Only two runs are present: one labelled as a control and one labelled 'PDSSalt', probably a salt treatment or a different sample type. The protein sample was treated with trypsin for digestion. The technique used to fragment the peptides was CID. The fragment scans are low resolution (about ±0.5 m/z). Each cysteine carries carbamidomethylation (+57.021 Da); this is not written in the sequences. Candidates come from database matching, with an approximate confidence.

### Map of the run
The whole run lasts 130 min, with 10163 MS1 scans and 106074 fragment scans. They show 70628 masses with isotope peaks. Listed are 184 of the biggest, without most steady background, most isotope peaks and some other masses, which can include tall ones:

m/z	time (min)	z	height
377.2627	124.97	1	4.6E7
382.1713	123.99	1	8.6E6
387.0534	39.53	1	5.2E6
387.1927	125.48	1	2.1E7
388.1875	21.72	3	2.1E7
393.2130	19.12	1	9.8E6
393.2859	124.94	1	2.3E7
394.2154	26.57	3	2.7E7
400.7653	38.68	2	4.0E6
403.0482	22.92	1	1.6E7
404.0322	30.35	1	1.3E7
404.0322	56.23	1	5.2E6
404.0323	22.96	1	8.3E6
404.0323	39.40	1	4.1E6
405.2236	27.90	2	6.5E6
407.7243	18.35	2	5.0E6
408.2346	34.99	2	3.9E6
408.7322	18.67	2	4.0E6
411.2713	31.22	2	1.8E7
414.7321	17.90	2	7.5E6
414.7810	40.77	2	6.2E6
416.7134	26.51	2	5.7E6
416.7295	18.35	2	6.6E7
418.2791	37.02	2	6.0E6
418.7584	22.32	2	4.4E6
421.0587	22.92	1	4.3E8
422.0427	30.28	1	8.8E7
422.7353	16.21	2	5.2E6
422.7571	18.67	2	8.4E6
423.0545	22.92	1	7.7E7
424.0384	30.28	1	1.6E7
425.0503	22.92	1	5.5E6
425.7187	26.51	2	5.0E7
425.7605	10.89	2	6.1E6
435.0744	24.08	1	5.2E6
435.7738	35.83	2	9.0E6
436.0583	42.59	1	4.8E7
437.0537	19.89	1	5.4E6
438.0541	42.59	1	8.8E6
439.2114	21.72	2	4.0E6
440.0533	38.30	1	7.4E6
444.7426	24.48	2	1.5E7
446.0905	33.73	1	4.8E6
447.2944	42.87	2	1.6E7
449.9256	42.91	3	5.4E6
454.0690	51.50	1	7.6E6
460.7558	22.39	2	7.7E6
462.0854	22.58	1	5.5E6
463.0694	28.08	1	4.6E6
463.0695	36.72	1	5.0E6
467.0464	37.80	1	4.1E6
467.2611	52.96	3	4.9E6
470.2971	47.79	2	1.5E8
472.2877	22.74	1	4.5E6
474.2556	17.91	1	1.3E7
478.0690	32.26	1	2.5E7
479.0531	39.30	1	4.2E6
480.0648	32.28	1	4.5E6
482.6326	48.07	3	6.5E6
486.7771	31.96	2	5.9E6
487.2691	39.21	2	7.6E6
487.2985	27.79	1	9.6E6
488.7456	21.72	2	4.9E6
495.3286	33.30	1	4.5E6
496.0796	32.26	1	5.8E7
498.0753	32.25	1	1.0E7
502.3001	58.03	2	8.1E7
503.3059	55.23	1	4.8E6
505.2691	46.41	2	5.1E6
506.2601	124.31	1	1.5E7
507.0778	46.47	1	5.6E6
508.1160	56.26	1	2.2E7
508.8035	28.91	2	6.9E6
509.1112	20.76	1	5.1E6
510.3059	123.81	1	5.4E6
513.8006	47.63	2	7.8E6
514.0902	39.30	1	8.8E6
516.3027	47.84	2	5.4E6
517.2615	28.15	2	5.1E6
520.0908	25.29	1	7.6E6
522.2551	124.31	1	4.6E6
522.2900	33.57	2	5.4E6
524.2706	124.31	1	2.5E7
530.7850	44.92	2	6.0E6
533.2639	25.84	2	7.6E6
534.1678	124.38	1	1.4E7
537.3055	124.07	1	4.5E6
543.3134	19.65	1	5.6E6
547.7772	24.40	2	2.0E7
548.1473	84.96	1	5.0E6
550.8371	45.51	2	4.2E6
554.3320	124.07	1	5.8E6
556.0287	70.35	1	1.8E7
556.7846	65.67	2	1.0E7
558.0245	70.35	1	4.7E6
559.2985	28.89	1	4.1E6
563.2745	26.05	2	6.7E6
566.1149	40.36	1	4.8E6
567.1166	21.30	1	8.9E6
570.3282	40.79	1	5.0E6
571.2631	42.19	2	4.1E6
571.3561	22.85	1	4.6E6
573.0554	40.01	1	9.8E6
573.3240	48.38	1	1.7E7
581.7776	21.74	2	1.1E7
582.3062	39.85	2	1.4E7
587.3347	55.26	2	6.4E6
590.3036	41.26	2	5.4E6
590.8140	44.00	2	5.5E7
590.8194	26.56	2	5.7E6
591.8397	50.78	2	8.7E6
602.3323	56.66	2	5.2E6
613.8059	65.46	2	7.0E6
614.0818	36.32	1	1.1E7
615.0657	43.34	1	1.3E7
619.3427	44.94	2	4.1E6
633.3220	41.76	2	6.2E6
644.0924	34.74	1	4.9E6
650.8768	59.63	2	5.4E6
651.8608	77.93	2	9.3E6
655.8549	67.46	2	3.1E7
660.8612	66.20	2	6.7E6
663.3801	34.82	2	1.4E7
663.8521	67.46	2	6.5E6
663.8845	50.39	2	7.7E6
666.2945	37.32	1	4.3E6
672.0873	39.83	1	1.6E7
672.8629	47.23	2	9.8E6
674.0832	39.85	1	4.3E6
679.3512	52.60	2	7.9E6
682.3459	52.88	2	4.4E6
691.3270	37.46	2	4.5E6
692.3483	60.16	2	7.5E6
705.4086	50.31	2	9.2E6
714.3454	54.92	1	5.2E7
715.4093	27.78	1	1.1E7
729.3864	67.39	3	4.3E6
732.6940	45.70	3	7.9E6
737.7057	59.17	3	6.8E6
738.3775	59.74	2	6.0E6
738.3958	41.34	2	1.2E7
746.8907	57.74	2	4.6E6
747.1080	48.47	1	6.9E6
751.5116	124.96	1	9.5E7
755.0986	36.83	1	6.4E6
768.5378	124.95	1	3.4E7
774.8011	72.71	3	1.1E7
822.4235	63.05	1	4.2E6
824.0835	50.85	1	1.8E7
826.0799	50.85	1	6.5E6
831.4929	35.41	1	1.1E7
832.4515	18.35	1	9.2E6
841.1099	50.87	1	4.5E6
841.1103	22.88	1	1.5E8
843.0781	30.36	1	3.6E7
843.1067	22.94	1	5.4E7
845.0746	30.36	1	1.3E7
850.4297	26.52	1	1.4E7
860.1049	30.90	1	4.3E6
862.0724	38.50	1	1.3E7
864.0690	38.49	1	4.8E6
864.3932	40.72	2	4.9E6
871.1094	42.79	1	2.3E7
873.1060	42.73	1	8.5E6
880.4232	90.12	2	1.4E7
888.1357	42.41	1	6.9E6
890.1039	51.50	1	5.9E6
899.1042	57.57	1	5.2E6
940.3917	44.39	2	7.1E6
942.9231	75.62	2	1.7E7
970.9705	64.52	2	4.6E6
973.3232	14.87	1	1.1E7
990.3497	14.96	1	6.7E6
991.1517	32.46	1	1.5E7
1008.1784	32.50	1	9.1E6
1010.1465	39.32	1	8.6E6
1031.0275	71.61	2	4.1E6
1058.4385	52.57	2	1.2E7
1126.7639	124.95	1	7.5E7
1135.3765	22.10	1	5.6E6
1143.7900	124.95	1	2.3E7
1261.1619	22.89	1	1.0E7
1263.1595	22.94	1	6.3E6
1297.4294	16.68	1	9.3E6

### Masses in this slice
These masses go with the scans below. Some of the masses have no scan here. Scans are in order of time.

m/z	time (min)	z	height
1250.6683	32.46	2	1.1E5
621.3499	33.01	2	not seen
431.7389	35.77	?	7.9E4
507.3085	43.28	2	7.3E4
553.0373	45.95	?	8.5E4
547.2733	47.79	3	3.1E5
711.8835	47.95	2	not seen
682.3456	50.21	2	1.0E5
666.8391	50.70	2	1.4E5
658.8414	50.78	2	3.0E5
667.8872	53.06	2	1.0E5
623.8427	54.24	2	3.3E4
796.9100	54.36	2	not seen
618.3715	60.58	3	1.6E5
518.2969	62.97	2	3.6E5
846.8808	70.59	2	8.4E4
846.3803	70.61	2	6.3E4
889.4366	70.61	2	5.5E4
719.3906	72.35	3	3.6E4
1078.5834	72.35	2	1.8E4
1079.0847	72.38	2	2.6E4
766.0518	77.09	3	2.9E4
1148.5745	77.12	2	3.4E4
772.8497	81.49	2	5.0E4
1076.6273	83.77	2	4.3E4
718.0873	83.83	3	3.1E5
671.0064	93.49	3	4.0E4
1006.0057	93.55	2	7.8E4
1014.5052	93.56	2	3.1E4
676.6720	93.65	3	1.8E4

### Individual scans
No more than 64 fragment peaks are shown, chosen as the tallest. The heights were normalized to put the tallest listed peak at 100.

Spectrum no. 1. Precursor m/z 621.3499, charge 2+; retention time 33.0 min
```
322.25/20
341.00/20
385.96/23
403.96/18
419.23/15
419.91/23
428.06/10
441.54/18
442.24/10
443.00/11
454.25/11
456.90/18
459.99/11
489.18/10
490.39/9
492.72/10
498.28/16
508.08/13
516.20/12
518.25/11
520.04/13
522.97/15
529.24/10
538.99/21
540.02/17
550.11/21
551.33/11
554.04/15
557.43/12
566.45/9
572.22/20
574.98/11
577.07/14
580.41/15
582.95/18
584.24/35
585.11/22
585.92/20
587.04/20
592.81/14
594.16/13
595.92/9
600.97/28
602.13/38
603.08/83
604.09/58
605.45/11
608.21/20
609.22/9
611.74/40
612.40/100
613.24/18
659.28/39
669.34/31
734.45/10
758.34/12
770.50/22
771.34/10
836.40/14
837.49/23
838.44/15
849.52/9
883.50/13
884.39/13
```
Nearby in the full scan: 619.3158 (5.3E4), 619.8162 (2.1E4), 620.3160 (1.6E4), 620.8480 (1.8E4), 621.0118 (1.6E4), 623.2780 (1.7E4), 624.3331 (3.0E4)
Peak labels: 612.40 -> y6, 669.34 -> y7, 770.50 -> y8, 883.50 -> y9, 572.22 -> b6, 454.25 -> b5-NH3, 611.74 -> precursor-H2O++, 613.24 -> y6 M+1, 771.34 -> y8 M+1
Assignment: AASQLTGPSPIAK with an M+1 precursor (99%)

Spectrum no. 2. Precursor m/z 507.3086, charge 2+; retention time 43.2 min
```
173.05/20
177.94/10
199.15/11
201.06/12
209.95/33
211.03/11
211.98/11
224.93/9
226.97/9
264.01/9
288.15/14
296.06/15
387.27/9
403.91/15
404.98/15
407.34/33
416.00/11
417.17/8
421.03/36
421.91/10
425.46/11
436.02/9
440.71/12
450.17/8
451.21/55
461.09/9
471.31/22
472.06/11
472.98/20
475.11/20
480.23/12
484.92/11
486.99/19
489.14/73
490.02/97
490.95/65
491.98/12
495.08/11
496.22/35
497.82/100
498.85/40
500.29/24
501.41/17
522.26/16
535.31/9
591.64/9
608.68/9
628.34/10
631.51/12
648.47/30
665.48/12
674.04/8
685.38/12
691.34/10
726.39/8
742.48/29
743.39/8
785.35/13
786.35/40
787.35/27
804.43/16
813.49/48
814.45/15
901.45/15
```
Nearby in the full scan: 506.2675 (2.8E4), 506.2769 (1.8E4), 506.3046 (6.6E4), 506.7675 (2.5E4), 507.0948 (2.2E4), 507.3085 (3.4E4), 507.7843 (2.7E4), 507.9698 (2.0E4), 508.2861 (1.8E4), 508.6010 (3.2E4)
Peak labels: 288.15 -> y2, 387.27 -> y3, 500.29 -> y4, 628.34 -> y5, 685.38 -> y6, 742.48 -> y7, 813.49 -> y8, 407.34 -> y8++, 201.06 -> b2, 726.39 -> b8, 496.22 -> b6-H2O, 173.05 -> a2, 497.82 -> precursor-H2O++, 743.39 -> y7 M+1, 814.45 -> y8 M+1
Assignment: SLAGGQLVLR (99%)

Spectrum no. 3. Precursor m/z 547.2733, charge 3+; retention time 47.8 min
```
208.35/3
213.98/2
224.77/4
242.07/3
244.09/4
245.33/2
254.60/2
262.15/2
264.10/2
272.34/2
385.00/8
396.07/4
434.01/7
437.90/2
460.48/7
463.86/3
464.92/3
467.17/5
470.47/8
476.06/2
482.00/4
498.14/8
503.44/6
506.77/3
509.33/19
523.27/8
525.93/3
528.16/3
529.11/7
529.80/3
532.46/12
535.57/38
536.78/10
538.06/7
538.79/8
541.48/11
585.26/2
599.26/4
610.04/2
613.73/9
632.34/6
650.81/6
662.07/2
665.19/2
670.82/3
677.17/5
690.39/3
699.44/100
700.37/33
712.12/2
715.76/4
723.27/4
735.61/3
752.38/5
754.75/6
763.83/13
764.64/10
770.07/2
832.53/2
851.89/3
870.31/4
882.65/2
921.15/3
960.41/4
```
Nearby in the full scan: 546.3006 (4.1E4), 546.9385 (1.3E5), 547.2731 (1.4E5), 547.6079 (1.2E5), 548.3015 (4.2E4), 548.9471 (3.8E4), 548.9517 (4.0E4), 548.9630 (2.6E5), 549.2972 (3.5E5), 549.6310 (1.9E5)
Peak labels: 262.15 -> y2, 632.34 -> y5, 532.46 -> y8++, 613.73 -> y9++, 670.82 -> y10++, 699.44 -> y11++, 763.83 -> y12++, 509.33 -> y12+++, 242.07 -> b2, 723.27 -> b6, 870.31 -> b7, 523.27 -> y8-H2O++
Assignment: LQGNYFFHEQISR with an M+1 precursor (99%)

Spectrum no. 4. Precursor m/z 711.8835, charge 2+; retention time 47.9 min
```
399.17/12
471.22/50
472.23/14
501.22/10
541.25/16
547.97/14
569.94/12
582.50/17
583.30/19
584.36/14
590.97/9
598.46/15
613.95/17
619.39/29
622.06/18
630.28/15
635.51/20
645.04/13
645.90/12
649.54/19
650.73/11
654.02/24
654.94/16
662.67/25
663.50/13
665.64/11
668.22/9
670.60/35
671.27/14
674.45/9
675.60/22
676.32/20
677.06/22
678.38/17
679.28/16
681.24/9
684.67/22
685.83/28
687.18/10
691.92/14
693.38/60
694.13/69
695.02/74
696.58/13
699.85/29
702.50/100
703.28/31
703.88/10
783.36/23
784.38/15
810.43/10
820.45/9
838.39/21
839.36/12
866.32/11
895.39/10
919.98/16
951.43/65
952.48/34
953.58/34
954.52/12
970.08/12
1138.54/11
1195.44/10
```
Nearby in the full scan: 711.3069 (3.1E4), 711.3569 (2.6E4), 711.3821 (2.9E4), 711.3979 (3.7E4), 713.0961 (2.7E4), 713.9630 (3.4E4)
Peak labels: 471.22 -> y4, 810.43 -> y7, 654.02 -> y11++, 838.39 -> b7, 951.43 -> b8, 820.45 -> b7-H2O, 702.50 -> precursor-H2O++, 472.23 -> y4 M+1, 839.36 -> b7 M+1, 952.48 -> b8 M+1
Assignment: DQCAHLLIPLNK with an M+1 precursor (35%)

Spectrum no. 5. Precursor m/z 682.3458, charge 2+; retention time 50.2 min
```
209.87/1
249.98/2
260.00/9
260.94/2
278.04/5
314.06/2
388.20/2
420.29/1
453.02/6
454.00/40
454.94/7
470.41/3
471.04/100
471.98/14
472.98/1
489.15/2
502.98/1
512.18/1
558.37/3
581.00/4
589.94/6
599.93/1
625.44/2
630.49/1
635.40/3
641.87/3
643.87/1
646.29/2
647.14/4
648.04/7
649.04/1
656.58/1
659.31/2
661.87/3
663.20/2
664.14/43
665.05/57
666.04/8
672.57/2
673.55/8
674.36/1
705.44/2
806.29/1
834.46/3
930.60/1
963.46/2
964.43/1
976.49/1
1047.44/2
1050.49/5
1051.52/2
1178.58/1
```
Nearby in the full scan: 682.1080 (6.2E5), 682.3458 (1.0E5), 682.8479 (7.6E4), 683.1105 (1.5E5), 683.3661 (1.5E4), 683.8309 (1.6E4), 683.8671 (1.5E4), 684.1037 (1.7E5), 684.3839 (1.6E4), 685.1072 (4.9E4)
Peak labels: 260.00 -> y2, 388.20 -> y4, 558.37 -> y6, 705.44 -> y7, 834.46 -> y8, 1050.49 -> y10, 589.94 -> y11++, 625.44 -> y12++, 806.29 -> b7, 1047.44 -> b10, 673.55 -> precursor-H2O++, 1051.52 -> y10 M+1
Assignment: NAQSEEFGIAGLK (90%)

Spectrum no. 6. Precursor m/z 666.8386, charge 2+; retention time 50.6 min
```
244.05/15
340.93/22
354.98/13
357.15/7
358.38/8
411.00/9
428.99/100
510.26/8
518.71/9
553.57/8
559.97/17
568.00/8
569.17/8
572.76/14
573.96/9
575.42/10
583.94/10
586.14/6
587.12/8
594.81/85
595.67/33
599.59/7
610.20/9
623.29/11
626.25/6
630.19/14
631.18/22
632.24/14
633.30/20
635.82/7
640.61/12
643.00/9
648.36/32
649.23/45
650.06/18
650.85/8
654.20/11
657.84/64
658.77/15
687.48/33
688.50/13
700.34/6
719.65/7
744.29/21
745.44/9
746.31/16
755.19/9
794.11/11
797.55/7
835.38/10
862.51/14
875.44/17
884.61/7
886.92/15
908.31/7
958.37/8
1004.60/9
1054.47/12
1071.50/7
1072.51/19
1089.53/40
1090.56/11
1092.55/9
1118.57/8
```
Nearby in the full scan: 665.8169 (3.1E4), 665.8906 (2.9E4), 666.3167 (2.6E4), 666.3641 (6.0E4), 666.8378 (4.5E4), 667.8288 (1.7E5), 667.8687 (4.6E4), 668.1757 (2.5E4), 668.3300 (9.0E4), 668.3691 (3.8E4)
Peak labels: 244.05 -> y2, 357.15 -> y3, 633.30 -> y5, 746.31 -> y6, 875.44 -> y7, 1004.60 -> y8, 1118.57 -> y9, 559.97 -> y9++, 587.12 -> b5, 700.34 -> b6, 1089.53 -> b9, 569.17 -> b5-H2O, 958.37 -> b8-H2O, 1071.50 -> b9-H2O, 1072.51 -> b9-NH3, 657.84 -> precursor-H2O++, 1090.56 -> b9 M+1
Assignment: LTNEEIM[Oxidation]EIPK (99%)

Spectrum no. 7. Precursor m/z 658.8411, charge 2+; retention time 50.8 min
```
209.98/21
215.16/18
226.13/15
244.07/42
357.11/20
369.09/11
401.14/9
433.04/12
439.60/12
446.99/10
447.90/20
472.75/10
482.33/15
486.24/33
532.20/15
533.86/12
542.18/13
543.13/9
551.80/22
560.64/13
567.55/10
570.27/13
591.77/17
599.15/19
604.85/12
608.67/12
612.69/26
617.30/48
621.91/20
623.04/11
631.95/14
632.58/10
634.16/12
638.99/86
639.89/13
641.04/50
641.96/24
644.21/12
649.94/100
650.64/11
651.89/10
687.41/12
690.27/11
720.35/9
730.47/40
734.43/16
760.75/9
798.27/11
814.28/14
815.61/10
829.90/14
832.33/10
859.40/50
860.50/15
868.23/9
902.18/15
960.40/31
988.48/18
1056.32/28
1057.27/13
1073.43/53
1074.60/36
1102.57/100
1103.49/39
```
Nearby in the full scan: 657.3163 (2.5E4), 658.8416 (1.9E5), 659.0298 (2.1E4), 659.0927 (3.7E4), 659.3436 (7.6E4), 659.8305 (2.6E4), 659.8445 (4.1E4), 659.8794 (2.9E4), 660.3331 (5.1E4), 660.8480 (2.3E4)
Compared with scan 6, the neutral mass is about 16.00 Da lighter. The peaks in common include that scan's y2 and y3. Shifted by that mass: that scan's b9 to 1073.43, y5 to 617.30, y6 to 730.47, y7 to 859.40, y8 to 988.48.
Peak labels: 244.07 -> y2, 357.11 -> y3, 486.24 -> y4, 617.30 -> y5, 730.47 -> y6, 859.40 -> y7, 988.48 -> y8, 1102.57 -> y9, 551.80 -> y9++, 215.16 -> b2, 960.40 -> b8, 1073.43 -> b9, 226.13 -> y2-H2O, 570.27 -> b5-NH3, 814.28 -> b7-NH3, 649.94 -> precursor-H2O++, 860.50 -> y7 M+1, 1074.60 -> b9 M+1, 1103.49 -> y9 M+1
Assignment: LTNEEIMEIPK (99%)

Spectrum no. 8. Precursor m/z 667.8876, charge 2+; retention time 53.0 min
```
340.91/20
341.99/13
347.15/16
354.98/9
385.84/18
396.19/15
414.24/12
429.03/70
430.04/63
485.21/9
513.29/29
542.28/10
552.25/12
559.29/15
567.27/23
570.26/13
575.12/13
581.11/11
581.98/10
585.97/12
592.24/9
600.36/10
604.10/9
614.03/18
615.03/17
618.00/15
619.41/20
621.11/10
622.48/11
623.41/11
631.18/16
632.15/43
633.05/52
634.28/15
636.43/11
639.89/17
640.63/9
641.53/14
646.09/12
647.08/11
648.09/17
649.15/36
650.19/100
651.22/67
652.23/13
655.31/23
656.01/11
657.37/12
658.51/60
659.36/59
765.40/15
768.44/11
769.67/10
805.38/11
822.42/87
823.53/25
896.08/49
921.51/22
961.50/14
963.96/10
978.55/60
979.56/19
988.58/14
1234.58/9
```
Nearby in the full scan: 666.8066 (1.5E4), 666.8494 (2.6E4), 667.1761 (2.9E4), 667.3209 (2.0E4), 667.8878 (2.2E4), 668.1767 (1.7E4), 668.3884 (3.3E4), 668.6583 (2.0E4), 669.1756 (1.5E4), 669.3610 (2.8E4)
Peak labels: 347.15 -> y3, 567.27 -> y5, 765.40 -> y7, 822.42 -> y8, 921.51 -> y9, 978.55 -> y10, 414.24 -> b5, 513.29 -> b6, 570.26 -> b7, 768.44 -> b9, 988.58 -> b11, 805.38 -> y8-NH3, 961.50 -> y10-NH3, 396.19 -> b5-H2O, 552.25 -> b7-H2O, 485.21 -> a6, 542.28 -> a7, 658.51 -> precursor-H2O++, 823.53 -> y8 M+1, 979.56 -> y10 M+1
Assignment: VSAVGVGVVYGSIK (99%)

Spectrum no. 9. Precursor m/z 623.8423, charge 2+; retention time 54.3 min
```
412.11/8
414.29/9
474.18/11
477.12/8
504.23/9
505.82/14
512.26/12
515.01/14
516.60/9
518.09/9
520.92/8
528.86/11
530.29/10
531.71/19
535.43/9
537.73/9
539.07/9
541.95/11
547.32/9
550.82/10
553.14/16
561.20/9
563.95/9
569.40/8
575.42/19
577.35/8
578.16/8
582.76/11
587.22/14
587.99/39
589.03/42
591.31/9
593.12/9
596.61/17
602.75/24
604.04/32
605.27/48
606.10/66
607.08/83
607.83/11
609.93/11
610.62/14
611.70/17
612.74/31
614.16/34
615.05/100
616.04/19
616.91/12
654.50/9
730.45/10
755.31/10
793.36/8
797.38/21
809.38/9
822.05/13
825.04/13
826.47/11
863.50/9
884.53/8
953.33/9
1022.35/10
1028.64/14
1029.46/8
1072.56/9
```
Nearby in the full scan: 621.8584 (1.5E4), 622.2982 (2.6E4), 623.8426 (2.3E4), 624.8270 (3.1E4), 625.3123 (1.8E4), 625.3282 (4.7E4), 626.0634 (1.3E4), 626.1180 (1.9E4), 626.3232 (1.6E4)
Peak labels: 474.18 -> y4, 587.22 -> y5, 797.38 -> y7, 884.53 -> y8, 1028.64 -> y10, 547.32 -> b6, 1072.56 -> b11, 569.40 -> y5-H2O, 755.31 -> b8-H2O, 615.05 -> precursor-H2O++, 1029.46 -> y10 M+1
Assignment: AFSGSPIIGEIR (99%)

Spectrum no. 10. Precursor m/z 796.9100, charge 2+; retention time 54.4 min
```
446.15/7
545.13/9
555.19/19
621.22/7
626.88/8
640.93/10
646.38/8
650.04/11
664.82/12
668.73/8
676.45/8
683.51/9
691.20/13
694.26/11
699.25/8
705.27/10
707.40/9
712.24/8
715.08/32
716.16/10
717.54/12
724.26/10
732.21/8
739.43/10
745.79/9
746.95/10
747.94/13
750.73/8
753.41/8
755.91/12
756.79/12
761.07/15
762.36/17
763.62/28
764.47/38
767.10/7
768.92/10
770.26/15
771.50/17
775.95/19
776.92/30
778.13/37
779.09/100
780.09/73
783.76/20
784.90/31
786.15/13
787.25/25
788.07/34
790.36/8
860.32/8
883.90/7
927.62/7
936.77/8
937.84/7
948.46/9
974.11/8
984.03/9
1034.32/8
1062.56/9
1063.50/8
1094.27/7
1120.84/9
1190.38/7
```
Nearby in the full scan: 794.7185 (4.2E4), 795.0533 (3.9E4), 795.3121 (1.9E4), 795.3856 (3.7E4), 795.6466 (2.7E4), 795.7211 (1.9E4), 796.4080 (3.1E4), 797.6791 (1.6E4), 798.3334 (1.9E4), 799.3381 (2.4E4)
Peak labels: 446.15 -> y4, 545.13 -> y5, 1062.56 -> y10, 717.54 -> y14++, 948.46 -> b10, 860.32 -> b9-NH3
Assignment: SAATAQMDTAVVALSR with an M+1 precursor (60%)

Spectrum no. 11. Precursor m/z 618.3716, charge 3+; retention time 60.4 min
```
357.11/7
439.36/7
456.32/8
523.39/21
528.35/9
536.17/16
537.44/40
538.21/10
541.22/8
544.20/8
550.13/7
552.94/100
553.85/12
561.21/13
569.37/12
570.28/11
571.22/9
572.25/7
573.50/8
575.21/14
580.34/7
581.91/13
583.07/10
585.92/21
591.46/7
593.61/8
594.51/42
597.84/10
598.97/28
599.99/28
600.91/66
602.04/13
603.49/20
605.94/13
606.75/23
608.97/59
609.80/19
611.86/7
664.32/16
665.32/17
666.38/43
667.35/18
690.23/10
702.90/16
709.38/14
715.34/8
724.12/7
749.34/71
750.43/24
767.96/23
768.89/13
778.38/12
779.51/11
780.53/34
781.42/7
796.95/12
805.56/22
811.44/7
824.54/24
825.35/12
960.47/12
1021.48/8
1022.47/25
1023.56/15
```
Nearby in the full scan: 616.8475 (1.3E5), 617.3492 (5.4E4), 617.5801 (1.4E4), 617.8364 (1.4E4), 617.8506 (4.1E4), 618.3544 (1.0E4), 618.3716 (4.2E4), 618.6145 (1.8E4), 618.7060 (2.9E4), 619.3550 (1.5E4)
Peak labels: 357.11 -> y3, 569.37 -> y5, 666.38 -> y6, 780.53 -> y7, 552.94 -> y10++, 960.47 -> b10, 594.51 -> b12++, 805.56 -> b16++, 537.44 -> b11++ or b6, 749.34 -> b8 or b15++, 667.35 -> y6 M+1, 781.42 -> y7 M+1
Assignment: TIAHGGVIPNINPVLLPK (50%) or TIAHGGVLPNINPVLLPK (50%)

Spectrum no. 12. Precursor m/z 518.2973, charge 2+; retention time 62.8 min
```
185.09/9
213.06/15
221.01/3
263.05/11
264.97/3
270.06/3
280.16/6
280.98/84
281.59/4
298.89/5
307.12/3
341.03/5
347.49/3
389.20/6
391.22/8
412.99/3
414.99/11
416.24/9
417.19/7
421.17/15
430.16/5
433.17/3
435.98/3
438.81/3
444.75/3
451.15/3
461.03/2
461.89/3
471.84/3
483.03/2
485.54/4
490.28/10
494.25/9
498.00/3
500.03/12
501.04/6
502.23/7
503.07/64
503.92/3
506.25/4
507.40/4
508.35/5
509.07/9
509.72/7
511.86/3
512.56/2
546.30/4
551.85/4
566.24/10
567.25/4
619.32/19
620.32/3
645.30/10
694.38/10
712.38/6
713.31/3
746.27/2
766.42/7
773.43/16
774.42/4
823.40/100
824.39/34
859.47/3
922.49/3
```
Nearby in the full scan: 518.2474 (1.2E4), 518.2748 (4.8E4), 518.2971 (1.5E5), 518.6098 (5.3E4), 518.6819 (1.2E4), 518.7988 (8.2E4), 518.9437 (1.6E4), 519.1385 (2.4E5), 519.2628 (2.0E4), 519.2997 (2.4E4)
Peak labels: 263.05 -> y2, 391.22 -> y3, 490.28 -> y4, 619.32 -> y5, 766.42 -> y6, 823.40 -> y7, 922.49 -> y8, 213.06 -> b2, 270.06 -> b3, 546.30 -> b5, 645.30 -> b6, 773.43 -> b7, 185.09 -> a2, 389.20 -> a4, 509.07 -> precursor-H2O++, 620.32 -> y5 M+1, 774.42 -> b7 M+1, 824.39 -> y7 M+1
Assignment: IVGFEVKPF (99%)

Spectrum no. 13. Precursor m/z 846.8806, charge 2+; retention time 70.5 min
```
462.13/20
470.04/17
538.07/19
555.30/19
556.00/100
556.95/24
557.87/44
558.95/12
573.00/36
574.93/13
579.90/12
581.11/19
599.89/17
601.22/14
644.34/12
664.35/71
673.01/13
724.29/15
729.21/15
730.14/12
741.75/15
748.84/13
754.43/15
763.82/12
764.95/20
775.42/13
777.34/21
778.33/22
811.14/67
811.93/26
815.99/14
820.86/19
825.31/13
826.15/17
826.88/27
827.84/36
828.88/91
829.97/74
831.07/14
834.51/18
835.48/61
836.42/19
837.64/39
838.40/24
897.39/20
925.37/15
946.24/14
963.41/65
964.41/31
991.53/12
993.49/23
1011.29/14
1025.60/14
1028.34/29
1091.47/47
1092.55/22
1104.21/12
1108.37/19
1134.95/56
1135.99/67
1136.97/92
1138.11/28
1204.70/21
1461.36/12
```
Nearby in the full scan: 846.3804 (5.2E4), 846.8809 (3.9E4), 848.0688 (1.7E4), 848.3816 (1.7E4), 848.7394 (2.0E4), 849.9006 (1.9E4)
Peak labels: 462.13 -> y4, 664.35 -> y6, 777.34 -> y7, 963.41 -> y9, 1091.47 -> y10, 1204.70 -> y11, 724.29 -> y14++, 601.22 -> b6, 729.21 -> b7, 1028.34 -> b10, 470.04 -> b5-H2O, 826.15 -> b8-H2O, 897.39 -> b9-H2O, 837.64 -> precursor-H2O++, 964.41 -> y9 M+1, 1092.55 -> y10 M+1
Assignment: EDGGEIQDALSDMVGR with an M+1 precursor (90%)

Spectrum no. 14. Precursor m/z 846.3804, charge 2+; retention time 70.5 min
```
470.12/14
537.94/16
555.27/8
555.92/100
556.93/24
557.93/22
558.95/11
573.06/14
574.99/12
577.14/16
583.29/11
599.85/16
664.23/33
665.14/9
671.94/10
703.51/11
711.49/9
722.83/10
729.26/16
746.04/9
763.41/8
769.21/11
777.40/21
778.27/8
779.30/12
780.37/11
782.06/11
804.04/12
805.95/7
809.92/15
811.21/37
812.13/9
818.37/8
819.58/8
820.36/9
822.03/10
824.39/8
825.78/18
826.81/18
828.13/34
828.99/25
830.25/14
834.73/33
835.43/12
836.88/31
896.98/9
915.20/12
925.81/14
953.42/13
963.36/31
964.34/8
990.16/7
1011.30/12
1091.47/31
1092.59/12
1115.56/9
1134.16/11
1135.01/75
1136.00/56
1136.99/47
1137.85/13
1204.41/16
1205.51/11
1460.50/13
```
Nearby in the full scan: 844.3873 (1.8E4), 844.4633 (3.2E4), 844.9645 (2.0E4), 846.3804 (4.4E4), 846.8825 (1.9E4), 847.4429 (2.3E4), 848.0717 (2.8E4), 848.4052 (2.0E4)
Peak labels: 577.14 -> y5, 664.23 -> y6, 777.40 -> y7, 963.36 -> y9, 1091.47 -> y10, 1204.41 -> y11, 782.06 -> y15++, 729.26 -> b7, 915.20 -> b9, 1115.56 -> b11, 1460.50 -> b14, 470.12 -> b5-H2O, 1011.30 -> b10-NH3, 836.88 -> precursor-H2O++, 665.14 -> y6 M+1, 778.27 -> y7 M+1, 964.34 -> y9 M+1, 1092.59 -> y10 M+1, 1205.51 -> y11 M+1
Assignment: EDGGEIQDALSDMVGR (99%)

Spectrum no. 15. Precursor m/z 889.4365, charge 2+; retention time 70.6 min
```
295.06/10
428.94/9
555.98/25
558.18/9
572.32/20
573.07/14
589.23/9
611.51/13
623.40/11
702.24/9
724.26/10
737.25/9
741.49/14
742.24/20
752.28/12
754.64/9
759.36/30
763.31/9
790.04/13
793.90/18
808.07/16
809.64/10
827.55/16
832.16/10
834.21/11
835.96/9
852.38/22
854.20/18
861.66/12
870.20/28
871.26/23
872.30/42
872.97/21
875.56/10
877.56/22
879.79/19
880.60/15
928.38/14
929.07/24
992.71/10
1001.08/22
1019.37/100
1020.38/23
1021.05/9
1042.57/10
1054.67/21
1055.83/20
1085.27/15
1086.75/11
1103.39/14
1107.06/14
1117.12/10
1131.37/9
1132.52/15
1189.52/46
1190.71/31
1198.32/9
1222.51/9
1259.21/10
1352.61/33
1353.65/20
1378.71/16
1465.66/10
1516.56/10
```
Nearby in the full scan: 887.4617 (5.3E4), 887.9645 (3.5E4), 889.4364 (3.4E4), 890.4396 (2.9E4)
Peak labels: 623.40 -> y5, 1019.37 -> y9, 1132.52 -> y10, 1189.52 -> y11, 1352.61 -> y12, 1465.66 -> y13, 589.23 -> b5, 759.36 -> b7, 1042.57 -> b10, 1516.56 -> b14, 295.06 -> b3-H2O, 572.32 -> b5-NH3, 741.49 -> b7-H2O, 742.24 -> b7-NH3, 1020.38 -> y9 M+1, 1190.71 -> y11 M+1, 1353.65 -> y12 M+1
Assignment: NPTLYGLPADIMETDK (99%)

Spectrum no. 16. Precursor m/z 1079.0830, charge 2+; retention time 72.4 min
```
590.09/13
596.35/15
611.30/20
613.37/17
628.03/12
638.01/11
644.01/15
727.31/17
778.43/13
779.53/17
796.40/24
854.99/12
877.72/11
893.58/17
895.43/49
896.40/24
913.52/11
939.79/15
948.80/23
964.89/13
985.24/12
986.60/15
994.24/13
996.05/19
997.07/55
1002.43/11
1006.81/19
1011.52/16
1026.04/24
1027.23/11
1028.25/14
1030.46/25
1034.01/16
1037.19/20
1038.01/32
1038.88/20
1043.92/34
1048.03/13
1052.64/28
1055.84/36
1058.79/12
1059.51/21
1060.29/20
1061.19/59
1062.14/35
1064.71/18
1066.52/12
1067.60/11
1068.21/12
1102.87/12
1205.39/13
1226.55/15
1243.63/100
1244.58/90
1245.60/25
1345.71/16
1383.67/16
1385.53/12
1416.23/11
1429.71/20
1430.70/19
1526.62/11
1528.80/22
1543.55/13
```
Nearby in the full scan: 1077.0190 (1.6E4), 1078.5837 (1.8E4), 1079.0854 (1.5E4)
Peak labels: 613.37 -> y6, 1002.43 -> y9, 1243.63 -> y12, 1429.71 -> y14, 1528.80 -> y15, 727.31 -> b7, 913.52 -> b9, 596.35 -> y6-NH3, 611.30 -> b6-NH3, 796.40 -> b8-H2O, 895.43 -> b9-H2O, 1244.58 -> y12 M+1
Assignment: AENITVVSVPGSFEIPVAAQK with an M+1 precursor (90%)

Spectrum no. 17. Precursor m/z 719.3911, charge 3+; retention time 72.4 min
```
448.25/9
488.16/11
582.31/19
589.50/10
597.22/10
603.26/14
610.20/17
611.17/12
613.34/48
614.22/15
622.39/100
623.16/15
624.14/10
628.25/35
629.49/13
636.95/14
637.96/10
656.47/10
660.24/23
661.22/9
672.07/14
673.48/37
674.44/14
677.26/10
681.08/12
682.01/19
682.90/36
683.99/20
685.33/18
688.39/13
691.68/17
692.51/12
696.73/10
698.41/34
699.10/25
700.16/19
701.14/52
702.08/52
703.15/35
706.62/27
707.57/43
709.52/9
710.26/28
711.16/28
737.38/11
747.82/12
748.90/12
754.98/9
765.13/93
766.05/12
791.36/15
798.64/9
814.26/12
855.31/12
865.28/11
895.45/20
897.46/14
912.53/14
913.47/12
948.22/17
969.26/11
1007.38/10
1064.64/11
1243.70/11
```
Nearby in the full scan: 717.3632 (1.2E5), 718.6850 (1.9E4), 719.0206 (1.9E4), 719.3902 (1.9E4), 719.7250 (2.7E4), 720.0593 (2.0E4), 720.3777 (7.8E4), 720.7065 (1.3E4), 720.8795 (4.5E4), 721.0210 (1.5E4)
Peak labels: 613.34 -> y6, 855.31 -> y8, 1243.70 -> y12, 622.39 -> y12++, 672.07 -> y13++, 765.13 -> y15++, 865.28 -> y17++, 628.25 -> b6, 895.45 -> b9-H2O, 709.52 -> y7-NH3 or b7-H2O, 814.26 -> b8 or y16++, 614.22 -> y6 M+1
Assignment: AENITVVSVPGSFEIPVAAQK (90%)

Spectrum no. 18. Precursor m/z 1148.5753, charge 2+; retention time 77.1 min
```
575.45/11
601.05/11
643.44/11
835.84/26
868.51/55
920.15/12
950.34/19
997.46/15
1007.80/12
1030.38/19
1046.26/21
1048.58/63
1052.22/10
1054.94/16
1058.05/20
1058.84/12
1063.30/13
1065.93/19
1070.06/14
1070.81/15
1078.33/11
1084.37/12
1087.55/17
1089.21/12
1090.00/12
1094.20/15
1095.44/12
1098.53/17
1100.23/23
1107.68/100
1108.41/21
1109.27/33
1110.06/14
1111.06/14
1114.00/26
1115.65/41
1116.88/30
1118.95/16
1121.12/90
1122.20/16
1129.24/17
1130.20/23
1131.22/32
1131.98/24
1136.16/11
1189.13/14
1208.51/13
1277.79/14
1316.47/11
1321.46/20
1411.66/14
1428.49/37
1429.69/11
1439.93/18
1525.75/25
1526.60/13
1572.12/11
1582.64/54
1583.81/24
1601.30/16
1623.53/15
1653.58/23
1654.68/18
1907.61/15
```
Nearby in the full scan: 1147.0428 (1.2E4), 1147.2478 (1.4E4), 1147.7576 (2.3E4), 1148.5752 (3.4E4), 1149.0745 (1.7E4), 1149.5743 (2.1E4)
Peak labels: 575.45 -> y4, 1428.49 -> y12, 1582.64 -> y14, 1653.58 -> y15, 1048.58 -> y19++, 643.44 -> b6, 868.51 -> y7 or b9, 1411.66 -> b14-NH3 or y12-NH3, 1525.75 -> y13 or b15, 1429.69 -> y12 M+1, 1583.81 -> y14 M+1, 1654.68 -> y15 M+1
Assignment: LSPVFVAGPNMDEAPPVWVDR (98%)

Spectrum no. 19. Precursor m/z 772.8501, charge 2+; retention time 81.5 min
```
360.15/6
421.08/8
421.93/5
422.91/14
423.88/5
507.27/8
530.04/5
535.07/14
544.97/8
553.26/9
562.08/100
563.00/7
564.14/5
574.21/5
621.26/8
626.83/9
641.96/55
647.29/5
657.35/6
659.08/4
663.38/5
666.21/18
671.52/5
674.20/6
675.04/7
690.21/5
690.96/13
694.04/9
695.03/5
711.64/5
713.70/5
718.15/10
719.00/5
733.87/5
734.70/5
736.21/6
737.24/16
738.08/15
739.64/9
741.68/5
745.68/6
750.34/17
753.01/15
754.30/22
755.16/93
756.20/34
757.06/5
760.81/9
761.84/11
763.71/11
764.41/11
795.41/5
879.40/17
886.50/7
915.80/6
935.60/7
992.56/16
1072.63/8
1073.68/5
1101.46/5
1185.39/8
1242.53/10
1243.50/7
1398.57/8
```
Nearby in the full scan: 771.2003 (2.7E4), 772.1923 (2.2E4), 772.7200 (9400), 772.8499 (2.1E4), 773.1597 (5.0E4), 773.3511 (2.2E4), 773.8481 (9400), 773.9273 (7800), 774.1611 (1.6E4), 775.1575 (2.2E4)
Peak labels: 360.15 -> y4, 507.27 -> y5, 621.26 -> y6, 750.34 -> y7, 879.40 -> y8, 992.56 -> y9, 553.26 -> b4, 666.21 -> b5, 795.41 -> b6, 1185.39 -> b9, 1398.57 -> b12, 535.07 -> b4-H2O, 1242.53 -> y11 or b10, 763.71 -> precursor-H2O++
Assignment: [Acetyl]-MESYLEENFGGVK (99%)

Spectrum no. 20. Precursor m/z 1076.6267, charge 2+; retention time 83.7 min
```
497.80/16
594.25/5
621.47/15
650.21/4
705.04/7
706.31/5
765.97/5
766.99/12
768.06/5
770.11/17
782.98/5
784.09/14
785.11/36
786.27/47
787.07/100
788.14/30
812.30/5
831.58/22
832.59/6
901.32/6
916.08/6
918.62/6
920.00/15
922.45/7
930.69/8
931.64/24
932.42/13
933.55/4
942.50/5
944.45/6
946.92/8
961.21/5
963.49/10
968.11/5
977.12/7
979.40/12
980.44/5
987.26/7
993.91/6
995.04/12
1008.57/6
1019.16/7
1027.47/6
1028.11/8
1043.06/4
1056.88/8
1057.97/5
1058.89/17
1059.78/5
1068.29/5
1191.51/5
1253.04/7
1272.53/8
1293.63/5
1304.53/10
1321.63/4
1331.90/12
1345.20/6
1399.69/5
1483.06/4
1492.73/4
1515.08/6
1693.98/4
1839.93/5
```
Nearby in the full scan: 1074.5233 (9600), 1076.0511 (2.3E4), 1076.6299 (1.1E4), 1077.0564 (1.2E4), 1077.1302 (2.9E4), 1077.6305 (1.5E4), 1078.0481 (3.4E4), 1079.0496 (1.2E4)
Peak labels: 621.47 -> y5, 831.58 -> y7, 1058.89 -> y9, 786.27 -> y14++, 920.00 -> y17++, 1321.63 -> b13, 963.49 -> b10-H2O, 832.59 -> y7 M+1, 1059.78 -> y9 M+1
Assignment: SLLPVAGDDLLNLPLPHVIR (90%)

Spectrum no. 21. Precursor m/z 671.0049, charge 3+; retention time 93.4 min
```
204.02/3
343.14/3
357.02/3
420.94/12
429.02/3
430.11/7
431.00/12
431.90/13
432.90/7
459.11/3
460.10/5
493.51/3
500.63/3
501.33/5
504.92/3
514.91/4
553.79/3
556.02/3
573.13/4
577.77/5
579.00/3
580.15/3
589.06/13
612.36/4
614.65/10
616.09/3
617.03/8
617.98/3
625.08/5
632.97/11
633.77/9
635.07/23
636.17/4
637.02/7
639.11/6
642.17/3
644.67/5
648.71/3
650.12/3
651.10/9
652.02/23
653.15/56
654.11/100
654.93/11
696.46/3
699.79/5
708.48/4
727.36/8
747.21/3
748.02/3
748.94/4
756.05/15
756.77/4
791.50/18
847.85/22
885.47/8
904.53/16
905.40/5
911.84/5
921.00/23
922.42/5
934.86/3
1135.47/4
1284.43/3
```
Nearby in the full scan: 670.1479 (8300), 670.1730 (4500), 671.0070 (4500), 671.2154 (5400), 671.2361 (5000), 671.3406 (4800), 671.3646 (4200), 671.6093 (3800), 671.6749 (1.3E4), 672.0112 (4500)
Peak labels: 204.02 -> y2, 430.11 -> y4, 501.33 -> y5, 727.36 -> y7, 748.94 -> y14++, 885.47 -> y17++, 921.00 -> y18++, 1284.43 -> b13, 756.05 -> b15++, 791.50 -> b16++, 904.53 -> b18++, 847.85 -> b17++ or y16-H2O++
Assignment: AVAGDTSGDYESMLLALLGK (90%)

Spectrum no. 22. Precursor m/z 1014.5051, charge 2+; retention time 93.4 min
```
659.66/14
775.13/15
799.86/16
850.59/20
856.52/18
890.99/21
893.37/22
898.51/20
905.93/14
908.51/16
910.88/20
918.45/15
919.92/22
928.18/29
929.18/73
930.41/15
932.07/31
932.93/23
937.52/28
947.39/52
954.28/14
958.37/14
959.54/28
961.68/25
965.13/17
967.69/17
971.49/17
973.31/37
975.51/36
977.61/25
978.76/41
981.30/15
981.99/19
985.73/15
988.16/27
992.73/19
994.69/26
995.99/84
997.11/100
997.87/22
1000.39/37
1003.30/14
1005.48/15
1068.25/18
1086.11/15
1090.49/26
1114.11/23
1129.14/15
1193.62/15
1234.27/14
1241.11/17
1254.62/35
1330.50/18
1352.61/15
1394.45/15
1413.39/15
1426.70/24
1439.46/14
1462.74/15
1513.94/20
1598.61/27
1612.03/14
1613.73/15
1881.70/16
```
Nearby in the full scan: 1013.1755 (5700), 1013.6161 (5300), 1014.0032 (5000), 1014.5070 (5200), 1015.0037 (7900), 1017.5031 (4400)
Peak labels: 961.68 -> y9, 1090.49 -> y10, 1613.73 -> y15, 929.18 -> y18++, 978.76 -> y19++, 937.52 -> b10
Assignment: AVAGDTSGDYESM[Oxidation]LLALLGK with an M+1 precursor (50%)

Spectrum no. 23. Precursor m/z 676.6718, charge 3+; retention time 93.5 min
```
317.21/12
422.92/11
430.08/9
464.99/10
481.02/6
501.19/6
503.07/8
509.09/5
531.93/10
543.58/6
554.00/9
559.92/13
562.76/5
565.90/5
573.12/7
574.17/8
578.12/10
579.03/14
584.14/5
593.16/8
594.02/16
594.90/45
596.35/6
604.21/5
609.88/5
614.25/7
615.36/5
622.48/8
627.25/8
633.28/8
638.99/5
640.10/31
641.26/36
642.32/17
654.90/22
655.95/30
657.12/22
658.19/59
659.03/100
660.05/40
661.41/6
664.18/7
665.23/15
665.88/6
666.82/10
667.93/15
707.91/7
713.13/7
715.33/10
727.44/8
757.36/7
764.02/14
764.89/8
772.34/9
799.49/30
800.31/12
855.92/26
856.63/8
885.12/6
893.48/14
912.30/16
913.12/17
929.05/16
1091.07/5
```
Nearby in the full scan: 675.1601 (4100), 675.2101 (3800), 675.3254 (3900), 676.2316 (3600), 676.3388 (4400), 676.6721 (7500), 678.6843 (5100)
Peak labels: 317.21 -> y3, 430.08 -> y4, 727.44 -> y7, 627.25 -> y11++, 893.48 -> y17++, 929.05 -> y18++, 659.03 -> b8, 764.02 -> b15++, 799.49 -> b16++, 912.30 -> b18++, 596.35 -> y6-H2O, 641.26 -> b8-H2O, 855.92 -> b17++ or y16-H2O++, 642.32 -> b8-H2O M+1, 660.05 -> b8 M+1
Assignment: AVAGDTSGDYESM[Oxidation]LLALLGK with an M+1 precursor (99%)

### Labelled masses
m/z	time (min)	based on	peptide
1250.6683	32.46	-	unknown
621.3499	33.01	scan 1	AASQLTGPSPIAK with an M+1 precursor
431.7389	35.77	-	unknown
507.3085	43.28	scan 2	SLAGGQLVLR
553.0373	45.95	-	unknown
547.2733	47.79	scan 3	LQGNYFFHEQISR with an M+1 precursor
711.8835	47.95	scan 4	DQCAHLLIPLNK with an M+1 precursor (only a guess)
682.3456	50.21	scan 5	NAQSEEFGIAGLK
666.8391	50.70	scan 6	LTNEEIM[Oxidation]EIPK
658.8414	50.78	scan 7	LTNEEIMEIPK
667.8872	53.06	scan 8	VSAVGVGVVYGSIK
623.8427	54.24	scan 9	AFSGSPIIGEIR
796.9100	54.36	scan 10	SAATAQMDTAVVALSR with an M+1 precursor (uncertain)
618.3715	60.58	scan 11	TIAHGGVIPNINPVLLPK (I or L uncertain)
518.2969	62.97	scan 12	IVGFEVKPF
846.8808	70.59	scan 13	EDGGEIQDALSDMVGR with an M+1 precursor
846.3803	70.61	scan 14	EDGGEIQDALSDMVGR
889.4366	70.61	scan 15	NPTLYGLPADIMETDK
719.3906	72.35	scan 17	AENITVVSVPGSFEIPVAAQK
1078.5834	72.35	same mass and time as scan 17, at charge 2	AENITVVSVPGSFEIPVAAQK
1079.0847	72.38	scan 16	AENITVVSVPGSFEIPVAAQK with an M+1 precursor
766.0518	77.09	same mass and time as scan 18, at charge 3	LSPVFVAGPNMDEAPPVWVDR
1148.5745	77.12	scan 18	LSPVFVAGPNMDEAPPVWVDR
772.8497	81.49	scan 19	[Acetyl]-MESYLEENFGGVK
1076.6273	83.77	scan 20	SLLPVAGDDLLNLPLPHVIR
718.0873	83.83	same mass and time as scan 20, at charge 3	SLLPVAGDDLLNLPLPHVIR
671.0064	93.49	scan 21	AVAGDTSGDYESMLLALLGK
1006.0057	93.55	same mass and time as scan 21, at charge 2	AVAGDTSGDYESMLLALLGK
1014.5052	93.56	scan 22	AVAGDTSGDYESM[Oxidation]LLALLGK with an M+1 precursor (only a guess)
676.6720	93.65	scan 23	AVAGDTSGDYESM[Oxidation]LLALLGK with an M+1 precursor